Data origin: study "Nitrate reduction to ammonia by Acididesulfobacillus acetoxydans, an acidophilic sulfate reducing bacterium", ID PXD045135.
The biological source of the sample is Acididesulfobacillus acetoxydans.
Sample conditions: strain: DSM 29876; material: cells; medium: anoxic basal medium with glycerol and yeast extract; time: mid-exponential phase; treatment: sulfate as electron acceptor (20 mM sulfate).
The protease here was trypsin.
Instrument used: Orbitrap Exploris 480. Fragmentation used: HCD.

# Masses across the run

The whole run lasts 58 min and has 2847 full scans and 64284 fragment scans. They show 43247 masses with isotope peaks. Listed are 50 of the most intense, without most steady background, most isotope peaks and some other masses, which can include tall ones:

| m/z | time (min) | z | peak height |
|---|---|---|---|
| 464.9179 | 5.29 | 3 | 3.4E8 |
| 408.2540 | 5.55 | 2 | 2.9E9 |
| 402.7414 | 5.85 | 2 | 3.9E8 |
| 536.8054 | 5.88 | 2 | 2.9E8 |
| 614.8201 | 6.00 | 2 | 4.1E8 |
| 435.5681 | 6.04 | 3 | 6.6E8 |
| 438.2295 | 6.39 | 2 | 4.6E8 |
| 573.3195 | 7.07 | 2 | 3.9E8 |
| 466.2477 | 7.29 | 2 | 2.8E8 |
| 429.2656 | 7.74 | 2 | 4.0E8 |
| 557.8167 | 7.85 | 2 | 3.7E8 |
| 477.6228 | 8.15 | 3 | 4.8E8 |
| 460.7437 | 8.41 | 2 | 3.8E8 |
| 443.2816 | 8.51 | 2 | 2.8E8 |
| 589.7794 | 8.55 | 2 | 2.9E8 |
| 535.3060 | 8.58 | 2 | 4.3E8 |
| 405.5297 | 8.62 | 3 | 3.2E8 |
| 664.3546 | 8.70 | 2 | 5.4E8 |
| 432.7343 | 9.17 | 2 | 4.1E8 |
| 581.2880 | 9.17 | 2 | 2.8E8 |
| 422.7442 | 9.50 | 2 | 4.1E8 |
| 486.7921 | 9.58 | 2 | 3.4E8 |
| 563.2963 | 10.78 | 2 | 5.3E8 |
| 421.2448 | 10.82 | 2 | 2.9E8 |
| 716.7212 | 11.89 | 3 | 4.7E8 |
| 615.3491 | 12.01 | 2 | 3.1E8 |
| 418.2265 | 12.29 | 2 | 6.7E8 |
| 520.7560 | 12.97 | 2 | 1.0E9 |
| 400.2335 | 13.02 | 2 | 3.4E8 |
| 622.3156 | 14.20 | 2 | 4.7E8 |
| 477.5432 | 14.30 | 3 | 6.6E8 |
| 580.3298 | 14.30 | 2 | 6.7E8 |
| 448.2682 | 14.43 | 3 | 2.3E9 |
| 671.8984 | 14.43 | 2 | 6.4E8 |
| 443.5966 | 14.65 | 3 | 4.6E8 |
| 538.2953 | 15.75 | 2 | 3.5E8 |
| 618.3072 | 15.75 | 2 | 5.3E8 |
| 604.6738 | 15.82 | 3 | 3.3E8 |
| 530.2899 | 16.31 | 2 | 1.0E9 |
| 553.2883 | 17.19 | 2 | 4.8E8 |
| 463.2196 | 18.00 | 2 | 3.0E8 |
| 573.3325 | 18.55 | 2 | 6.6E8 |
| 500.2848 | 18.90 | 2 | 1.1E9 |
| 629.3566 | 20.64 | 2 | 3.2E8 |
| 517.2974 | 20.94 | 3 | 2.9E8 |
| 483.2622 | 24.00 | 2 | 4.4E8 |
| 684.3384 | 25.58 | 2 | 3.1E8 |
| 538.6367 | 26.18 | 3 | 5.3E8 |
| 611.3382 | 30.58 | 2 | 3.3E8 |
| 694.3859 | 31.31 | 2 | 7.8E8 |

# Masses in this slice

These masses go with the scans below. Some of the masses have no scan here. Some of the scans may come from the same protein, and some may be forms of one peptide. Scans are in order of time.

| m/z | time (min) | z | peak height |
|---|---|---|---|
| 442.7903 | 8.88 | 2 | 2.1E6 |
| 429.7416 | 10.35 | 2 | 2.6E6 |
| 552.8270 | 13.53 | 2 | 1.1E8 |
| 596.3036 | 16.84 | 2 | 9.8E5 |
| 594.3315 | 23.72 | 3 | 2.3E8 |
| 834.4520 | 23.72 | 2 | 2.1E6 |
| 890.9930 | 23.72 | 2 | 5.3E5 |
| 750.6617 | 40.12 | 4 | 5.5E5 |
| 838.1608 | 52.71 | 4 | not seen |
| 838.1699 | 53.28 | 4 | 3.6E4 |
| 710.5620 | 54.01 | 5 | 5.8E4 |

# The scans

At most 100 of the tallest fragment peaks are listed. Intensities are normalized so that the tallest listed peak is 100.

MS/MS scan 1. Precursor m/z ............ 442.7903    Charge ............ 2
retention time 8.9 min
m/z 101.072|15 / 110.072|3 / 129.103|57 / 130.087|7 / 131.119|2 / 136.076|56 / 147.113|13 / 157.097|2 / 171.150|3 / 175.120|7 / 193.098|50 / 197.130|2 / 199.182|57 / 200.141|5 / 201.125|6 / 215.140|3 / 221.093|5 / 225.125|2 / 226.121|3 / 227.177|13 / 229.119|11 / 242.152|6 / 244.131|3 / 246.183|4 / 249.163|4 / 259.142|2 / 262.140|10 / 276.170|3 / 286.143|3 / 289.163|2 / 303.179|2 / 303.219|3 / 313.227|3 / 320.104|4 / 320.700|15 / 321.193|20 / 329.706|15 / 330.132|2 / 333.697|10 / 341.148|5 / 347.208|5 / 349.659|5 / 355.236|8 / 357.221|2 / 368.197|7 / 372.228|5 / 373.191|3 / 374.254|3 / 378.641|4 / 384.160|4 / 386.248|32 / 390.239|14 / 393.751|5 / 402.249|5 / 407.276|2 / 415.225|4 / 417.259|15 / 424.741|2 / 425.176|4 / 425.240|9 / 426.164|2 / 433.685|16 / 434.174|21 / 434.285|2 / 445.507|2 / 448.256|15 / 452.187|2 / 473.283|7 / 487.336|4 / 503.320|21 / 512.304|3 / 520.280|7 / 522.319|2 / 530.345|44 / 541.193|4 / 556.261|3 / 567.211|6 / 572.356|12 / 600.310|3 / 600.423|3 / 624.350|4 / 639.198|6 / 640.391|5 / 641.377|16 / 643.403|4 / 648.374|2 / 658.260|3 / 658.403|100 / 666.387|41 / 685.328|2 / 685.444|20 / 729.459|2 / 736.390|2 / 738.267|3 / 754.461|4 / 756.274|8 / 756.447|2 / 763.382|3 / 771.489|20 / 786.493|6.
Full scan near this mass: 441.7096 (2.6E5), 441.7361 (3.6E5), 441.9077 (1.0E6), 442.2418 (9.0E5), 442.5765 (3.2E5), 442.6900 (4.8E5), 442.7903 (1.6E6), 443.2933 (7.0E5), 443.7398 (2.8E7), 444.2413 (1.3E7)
Assignments:
ion	m/z
Imm-Q	101.072
y1-H2O	129.103
y1-NH3	130.087
y1	147.113
a2	199.182
b2	227.177
y2	303.219
y5-NH3++	321.193
y5++	329.706
b3	355.236
y6++	386.248
y3	417.259
y4	530.345
y5-NH3	641.377
y5	658.403
y6-NH3	754.461
y6	771.489
Putative peptide: LLQINRK [fairly confident]
Protein: Indolepyruvate oxidoreductase subunit IorB (DEACI_1778, A0A8S0Y2S6)
Further peaks fit a co-eluting peptide: AKRDEYLTATR (3+), giving y1 175.120, b2 200.141, y2 276.170, y3 347.208, y4 448.256, b5 600.310, b6 763.382

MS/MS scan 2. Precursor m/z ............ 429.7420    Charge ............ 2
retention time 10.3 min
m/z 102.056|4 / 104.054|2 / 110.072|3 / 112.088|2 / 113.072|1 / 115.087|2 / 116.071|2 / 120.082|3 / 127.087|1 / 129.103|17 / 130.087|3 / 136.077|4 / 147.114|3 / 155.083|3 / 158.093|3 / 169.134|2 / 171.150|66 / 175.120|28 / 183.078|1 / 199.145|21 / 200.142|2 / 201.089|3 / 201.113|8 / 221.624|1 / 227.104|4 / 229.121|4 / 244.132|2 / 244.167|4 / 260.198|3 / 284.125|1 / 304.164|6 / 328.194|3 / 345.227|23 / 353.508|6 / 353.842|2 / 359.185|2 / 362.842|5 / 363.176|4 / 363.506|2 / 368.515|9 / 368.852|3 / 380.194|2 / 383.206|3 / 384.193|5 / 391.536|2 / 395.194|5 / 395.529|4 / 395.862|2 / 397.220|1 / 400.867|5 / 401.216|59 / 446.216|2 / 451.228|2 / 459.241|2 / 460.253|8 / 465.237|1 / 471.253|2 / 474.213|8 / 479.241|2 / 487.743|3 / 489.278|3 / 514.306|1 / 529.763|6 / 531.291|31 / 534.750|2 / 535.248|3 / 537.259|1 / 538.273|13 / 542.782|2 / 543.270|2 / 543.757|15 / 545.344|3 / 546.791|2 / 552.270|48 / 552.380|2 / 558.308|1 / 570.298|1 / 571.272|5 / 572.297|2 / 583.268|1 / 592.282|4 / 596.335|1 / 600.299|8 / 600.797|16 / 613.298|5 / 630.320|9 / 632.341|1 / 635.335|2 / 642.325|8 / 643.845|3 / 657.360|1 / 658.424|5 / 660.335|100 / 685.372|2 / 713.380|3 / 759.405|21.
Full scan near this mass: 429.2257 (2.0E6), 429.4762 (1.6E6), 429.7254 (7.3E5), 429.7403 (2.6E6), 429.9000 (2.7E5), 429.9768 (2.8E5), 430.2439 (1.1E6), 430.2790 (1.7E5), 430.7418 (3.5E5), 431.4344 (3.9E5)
Assignments:
ion	m/z
Imm-E	102.056
Imm-R-NH3	112.088
y1-NH3	158.093
a2	171.150
y1	175.120
int. EA-H2O	183.078
b2	199.145
int. EA	201.089
y4-H2O++	221.624
int. VE	229.121
y3	345.227
y4	460.253
y5	531.291
b6	571.272
y6-H2O	642.325
y6	660.335
y7	759.405
Putative peptide: VVEADGLR [confident]
Protein: Indolepyruvate oxidoreductase subunit IorB (DEACI_1778, A0A8S0Y2S6)

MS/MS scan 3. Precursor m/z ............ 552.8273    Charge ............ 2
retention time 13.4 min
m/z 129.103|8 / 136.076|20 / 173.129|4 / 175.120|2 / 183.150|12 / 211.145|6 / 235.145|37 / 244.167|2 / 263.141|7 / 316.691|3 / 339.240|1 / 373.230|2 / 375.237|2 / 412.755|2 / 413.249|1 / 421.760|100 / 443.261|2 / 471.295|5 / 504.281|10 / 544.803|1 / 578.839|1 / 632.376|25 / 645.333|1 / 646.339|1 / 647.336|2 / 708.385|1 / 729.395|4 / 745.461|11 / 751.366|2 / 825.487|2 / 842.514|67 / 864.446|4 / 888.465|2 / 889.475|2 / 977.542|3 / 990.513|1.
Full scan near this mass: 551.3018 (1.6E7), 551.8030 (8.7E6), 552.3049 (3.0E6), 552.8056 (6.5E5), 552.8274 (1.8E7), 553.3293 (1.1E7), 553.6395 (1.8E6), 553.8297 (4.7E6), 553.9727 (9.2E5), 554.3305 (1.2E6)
Assignments:
ion	m/z
Imm-Y	136.076
y1	175.120
int. PL-CO	183.150
int. PL	211.145
a2	235.145
b2	263.141
y5++	316.691
int. PLK	339.240
y6++	373.230
y3	375.237
y7-H2O++	412.755
y7-NH3++	413.249
y7++	421.760
y8++	471.295
y4	504.281
y5	632.376
y6	745.461
y7-NH3	825.487
y7	842.514
Putative peptide: YVPLKESIR [confident]
Protein: ATP synthase subunit beta (atpD, A0A8S0XAE2)

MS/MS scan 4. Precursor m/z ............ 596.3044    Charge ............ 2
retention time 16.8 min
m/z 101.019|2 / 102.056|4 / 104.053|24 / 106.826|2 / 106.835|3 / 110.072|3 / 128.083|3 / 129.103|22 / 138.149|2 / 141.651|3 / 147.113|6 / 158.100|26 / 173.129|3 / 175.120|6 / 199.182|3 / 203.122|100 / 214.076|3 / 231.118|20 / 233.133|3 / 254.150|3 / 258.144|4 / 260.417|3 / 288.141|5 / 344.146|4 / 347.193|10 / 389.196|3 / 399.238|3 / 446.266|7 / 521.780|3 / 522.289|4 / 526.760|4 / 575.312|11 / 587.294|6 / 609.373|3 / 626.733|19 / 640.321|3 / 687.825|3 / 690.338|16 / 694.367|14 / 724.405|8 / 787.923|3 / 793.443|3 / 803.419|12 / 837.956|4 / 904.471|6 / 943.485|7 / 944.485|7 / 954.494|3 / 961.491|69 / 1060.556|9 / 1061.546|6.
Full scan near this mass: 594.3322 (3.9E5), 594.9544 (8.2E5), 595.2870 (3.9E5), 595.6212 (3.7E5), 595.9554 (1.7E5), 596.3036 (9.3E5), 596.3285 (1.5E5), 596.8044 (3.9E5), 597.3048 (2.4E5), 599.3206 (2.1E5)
Assignments:
ion	m/z
Imm-E	102.056
Imm-M	104.053
y1-H2O	129.103
y1	147.113
a2	203.122
b2	231.118
y2-H2O	258.144
b3	288.141
int. DEV	344.146
y3	347.193
y4	446.266
y10-H2O++	521.780
y5	575.312
precursor-H2O++	587.294
y6	690.338
y7	803.419
y8	904.471
y9-H2O	943.485
y9-H2O iso1	944.485
y9	961.491
y10	1060.556
Putative peptide: MVGTIDEVAEK [confident]
Protein: ATP synthase subunit beta (atpD, A0A8S0XAE2)

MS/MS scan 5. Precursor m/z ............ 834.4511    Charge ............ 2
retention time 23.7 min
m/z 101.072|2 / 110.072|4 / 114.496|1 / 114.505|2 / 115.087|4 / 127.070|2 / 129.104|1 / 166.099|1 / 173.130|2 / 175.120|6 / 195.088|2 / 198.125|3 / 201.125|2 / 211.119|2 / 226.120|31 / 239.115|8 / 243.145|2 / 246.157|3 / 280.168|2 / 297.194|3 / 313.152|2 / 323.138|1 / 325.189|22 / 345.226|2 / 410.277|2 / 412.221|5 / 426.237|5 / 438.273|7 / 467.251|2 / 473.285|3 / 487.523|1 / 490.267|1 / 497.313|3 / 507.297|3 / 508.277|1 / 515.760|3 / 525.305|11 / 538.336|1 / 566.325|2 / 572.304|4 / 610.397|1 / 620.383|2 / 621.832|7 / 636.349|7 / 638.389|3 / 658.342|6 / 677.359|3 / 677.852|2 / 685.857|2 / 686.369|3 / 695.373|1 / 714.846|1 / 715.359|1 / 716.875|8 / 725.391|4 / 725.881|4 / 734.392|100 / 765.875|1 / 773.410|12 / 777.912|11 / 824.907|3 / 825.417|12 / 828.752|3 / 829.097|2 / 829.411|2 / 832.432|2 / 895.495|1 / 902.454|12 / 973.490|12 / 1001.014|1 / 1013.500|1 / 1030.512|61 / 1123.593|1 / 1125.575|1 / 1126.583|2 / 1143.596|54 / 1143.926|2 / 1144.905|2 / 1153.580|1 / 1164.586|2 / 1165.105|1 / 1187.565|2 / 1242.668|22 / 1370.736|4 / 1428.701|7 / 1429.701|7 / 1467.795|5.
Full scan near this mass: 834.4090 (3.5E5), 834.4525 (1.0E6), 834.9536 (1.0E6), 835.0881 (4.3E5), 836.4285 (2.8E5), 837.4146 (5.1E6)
Assignments:
ion	m/z
Imm-Q	101.072
Imm-H	110.072
a2	173.130
y1	175.120
int. PQ-CO	198.125
b2	201.125
int. PQ	226.120
y2	246.157
b3-H2O	280.168
int. SPQ	313.152
int. PQV	325.189
y3	345.226
int. SPQV	412.221
b4	426.237
int. PQVL	438.273
y4	473.285
a5	497.313
b5-H2O	507.297
b5-NH3	508.277
y9++	515.760
b5	525.305
y10++	572.304
a6	610.397
b6-H2O	620.383
y11++	621.832
y5	636.349
b6	638.389
y12-NH3++	677.359
y13-H2O++	725.391
y13-NH3++	725.881
y13++	734.392
y6	773.410
y14++	777.912
b9	895.495
y7	902.454
y8	973.490
y9	1030.512
y10-H2O	1125.575
y10	1143.596
y11	1242.668
y12	1370.736
Putative peptide: LSPQVLGAEHYQVAR [confident]
Protein: ATP synthase subunit beta (atpD, A0A8S0XAE2)

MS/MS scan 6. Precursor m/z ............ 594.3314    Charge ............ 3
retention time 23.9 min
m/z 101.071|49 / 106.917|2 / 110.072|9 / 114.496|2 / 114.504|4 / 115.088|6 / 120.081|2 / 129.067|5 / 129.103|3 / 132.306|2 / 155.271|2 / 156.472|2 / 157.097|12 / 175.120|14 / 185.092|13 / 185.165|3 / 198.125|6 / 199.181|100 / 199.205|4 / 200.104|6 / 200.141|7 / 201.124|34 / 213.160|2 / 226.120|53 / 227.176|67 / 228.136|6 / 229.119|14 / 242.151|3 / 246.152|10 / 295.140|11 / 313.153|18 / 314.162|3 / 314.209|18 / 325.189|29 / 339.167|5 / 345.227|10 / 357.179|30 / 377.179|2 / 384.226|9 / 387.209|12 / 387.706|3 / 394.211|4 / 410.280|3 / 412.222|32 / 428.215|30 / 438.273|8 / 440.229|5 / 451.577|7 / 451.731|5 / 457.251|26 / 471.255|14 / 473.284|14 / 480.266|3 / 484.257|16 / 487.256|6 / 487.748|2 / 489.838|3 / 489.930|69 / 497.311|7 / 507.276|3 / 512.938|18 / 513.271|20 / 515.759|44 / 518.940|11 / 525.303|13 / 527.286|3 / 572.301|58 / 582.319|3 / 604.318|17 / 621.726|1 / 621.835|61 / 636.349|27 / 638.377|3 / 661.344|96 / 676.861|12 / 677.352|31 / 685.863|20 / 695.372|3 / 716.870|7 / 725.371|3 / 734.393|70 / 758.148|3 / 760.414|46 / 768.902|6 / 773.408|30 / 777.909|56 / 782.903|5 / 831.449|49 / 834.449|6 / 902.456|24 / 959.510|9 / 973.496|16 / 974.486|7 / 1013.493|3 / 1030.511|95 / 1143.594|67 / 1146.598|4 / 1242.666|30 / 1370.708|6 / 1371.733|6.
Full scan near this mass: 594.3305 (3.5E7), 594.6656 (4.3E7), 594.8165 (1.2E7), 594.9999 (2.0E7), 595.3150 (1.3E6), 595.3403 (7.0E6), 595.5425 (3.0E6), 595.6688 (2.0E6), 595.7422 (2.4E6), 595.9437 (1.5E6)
Compared with scan 5, this peptide measures about 113.08 Da heavier. The two peak together, so the shorter may have broken off the longer in the ion source. Recurring here: that scan's y9, y9++, y10, y10++, y11, y11++, y13++ and y14++. Shifted by that mass: that scan's b2 to 314.209 (b3 here).
Assignments:
ion	m/z
Imm-Q	101.071
Imm-H	110.072
int. GA	129.067
int. SP-CO	157.097
y1	175.120
int. SP	185.092
int. VL-CO	185.165
int. PQ-CO	198.125
a2	199.181
int. QV-CO	200.141
int. LS	201.124
int. VL	213.160
int. PQ	226.120
b2	227.176
int. QV	228.136
int. LGA	242.151
int. SPQ-H2O	295.140
int. SPQ	313.153
b3	314.209
int. PQV	325.189
y3	345.227
y6++	387.209
int. SPQV	412.222
int. PQVL	438.273
y7++	451.731
y4	473.284
y13+++	489.930
y9++	515.759
y14+++	518.940
y10++	572.301
y11++	621.835
y5	636.349
y12-H2O++	676.861
y12-NH3++	677.352
y12++	685.863
y13++	734.393
y14-H2O++	768.902
y6	773.408
y14++	777.909
y15++	834.449
y7	902.456
y8	973.496
y9-NH3	1013.493
y9	1030.511
y10	1143.594
y11	1242.666
Putative peptide: ILSPQVLGAEHYQVAR [confident]
Protein: ATP synthase subunit beta (atpD, A0A8S0XAE2)
Further peaks fit a co-eluting peptide: DLQAVGFPNAR (2+), giving b2 229.119, b3 357.179, b4 428.215, y4 457.251, b5 527.286, y6 661.344, y7 760.414, y8 831.449, y9 959.510

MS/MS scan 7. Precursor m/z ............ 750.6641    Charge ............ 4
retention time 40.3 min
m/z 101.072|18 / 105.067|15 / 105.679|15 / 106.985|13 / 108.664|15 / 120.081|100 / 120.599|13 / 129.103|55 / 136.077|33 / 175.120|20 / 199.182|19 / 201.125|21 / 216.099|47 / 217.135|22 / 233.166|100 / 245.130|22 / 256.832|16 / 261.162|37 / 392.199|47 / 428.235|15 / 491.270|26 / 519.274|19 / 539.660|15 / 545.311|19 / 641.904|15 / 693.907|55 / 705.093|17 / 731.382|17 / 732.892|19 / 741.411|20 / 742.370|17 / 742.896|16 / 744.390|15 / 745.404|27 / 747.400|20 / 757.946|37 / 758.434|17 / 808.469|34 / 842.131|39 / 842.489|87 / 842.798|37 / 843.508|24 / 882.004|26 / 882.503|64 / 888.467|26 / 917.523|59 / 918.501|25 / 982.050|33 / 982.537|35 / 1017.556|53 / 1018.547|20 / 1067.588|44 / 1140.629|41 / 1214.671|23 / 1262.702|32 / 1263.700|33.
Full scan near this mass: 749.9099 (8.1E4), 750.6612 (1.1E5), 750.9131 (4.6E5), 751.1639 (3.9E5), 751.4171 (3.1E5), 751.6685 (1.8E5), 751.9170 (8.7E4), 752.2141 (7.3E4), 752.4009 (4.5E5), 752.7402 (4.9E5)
Assignments:
ion	m/z
Imm-Q	101.072
Imm-F	120.081
Imm-Y	136.077
y1	175.120
a2	233.166
b2	261.162
int. PFF	392.199
int. PFFV	491.270
int. PGKYV	545.311
y12++	693.907
y14++	757.946
y15++	808.469
y23+++	842.131
y16++	882.004
y17++	917.523
y18++	982.050
y19++	1017.556
y21++	1140.629
y23++	1262.702
Putative peptide: FLSQPFFVAEAFTGAPGKYVPLKESIR [fairly confident]
Protein: ATP synthase subunit beta (atpD, A0A8S0XAE2)

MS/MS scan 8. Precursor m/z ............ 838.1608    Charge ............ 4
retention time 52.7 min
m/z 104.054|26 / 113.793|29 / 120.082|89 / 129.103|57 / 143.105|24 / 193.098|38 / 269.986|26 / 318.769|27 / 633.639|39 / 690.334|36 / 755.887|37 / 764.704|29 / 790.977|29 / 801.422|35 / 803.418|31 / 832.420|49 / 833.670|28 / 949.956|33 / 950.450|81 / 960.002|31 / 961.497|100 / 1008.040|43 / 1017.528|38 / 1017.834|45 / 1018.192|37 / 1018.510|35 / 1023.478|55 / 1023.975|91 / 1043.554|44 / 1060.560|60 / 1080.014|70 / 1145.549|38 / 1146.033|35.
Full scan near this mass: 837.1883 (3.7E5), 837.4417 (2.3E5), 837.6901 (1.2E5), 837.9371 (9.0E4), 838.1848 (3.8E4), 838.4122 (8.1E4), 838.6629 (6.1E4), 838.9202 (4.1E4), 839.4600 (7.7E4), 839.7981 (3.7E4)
Relative to scan 4, this peptide measures about 2158.02 Da heavier. Recurring here: that scan's y6, y7, y9 and y10.
Assignments:
ion	m/z
Imm-M	104.054
Imm-F	120.082
y1-H2O	129.103
b17+++	633.639
y6	690.334
y7	803.418
precursor-H2O++++	833.670
b17++	949.956
y9	961.497
b18++	1023.478
b18++ iso1	1023.975
y10-NH3	1043.554
y10	1060.560
b19++	1080.014
b20++	1145.549
Putative peptide: GFKEIVEGKHDDMPEDAFLMVGTIDEVAEK [tentative]
Protein: ATP synthase subunit beta (atpD, A0A8S0XAE2), if the peptide is right

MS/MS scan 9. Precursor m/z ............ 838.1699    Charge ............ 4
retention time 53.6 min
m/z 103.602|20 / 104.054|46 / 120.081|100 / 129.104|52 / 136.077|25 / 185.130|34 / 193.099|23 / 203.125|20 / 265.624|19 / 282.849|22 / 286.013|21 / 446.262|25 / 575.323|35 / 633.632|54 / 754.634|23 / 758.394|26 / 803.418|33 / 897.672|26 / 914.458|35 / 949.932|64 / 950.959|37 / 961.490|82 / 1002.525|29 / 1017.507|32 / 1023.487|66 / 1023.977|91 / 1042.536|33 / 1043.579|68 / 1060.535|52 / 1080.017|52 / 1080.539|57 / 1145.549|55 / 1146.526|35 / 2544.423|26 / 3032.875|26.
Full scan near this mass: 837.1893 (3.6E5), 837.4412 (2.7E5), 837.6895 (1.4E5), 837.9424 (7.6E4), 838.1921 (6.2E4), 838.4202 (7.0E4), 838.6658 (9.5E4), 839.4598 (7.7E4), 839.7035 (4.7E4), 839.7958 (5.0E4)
Relative to scan 4, this peptide measures about 2158.06 Da heavier. Recurring here: scan 4's y4, y9 and y10.
Assignments:
ion	m/z
Imm-M	104.054
Imm-F	120.081
y1-H2O	129.104
y4	446.262
b5	575.323
b17+++	633.632
b7	803.418
b17++	949.932
y9	961.490
b18++	1023.487
y10-H2O	1042.536
y10	1060.535
b19++	1080.017
b20++	1145.549
Putative peptide: GFKEIVEGKHDDMPEDAFLMVGTIDEVAEK [fairly confident]
Protein: ATP synthase subunit beta (atpD, A0A8S0XAE2)

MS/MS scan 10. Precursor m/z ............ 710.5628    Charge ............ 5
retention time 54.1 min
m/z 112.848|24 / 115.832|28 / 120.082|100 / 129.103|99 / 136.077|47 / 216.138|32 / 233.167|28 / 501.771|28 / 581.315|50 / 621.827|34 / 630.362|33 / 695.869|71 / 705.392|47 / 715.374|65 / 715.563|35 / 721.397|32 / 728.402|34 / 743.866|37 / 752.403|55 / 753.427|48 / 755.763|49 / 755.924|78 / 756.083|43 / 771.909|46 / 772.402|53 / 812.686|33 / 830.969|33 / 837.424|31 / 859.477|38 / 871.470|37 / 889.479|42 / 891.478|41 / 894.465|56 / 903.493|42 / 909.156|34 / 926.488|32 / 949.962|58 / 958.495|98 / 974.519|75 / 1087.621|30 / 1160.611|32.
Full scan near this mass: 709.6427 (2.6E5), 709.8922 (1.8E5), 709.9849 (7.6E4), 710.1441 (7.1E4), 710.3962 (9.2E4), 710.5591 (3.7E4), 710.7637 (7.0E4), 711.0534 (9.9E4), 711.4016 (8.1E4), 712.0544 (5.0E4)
Assignments:
ion	m/z
Imm-F	120.082
y1-H2O	129.103
y9++	501.771
y12-NH3++	621.827
y13++	695.869
b13++	743.866
y14++	752.403
y8	889.479
y11	1160.611
Putative peptide: GFKEIVEGKHDDMPEDAFLMVGTIDEVAEKAK [tentative]
Protein: ATP synthase subunit beta (atpD, A0A8S0XAE2), if the peptide is right

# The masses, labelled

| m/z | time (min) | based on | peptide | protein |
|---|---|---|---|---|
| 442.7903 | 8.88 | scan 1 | LLQINRK | Indolepyruvate oxidoreductase subunit IorB (A0A8S0Y2S6) |
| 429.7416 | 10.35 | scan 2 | VVEADGLR | Indolepyruvate oxidoreductase subunit IorB (A0A8S0Y2S6) |
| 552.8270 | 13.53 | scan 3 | YVPLKESIR | atpD |
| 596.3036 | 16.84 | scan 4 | MVGTIDEVAEK | atpD |
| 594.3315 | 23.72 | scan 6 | ILSPQVLGAEHYQVAR | atpD |
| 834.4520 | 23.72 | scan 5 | LSPQVLGAEHYQVAR | atpD |
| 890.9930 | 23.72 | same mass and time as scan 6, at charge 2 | ILSPQVLGAEHYQVAR | atpD |
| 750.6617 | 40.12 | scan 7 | FLSQPFFVAEAFTGAPGKYVPLKESIR | atpD |
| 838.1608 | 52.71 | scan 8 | GFKEIVEGKHDDMPEDAFLMVGTIDEVAEK (uncertain) | atpD, if the peptide is right |
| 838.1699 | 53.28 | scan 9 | GFKEIVEGKHDDMPEDAFLMVGTIDEVAEK | atpD |
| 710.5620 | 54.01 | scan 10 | GFKEIVEGKHDDMPEDAFLMVGTIDEVAEKAK (uncertain) | atpD, if the peptide is right |

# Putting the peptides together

- Scans 1 and 2: 2 peptides of Indolepyruvate oxidoreductase subunit IorB (DEACI_1778, A0A8S0Y2S6). These scans cover residues 128-135 and 177-183 of its 195 residues.
- Scans 3, 4, 5, 6, 7 and 9: 6 peptides of ATP synthase subunit beta (atpD, A0A8S0XAE2). These scans cover residues 347-362 and 403-459 of its 465 residues. Scans 8 and 10 may belong here too.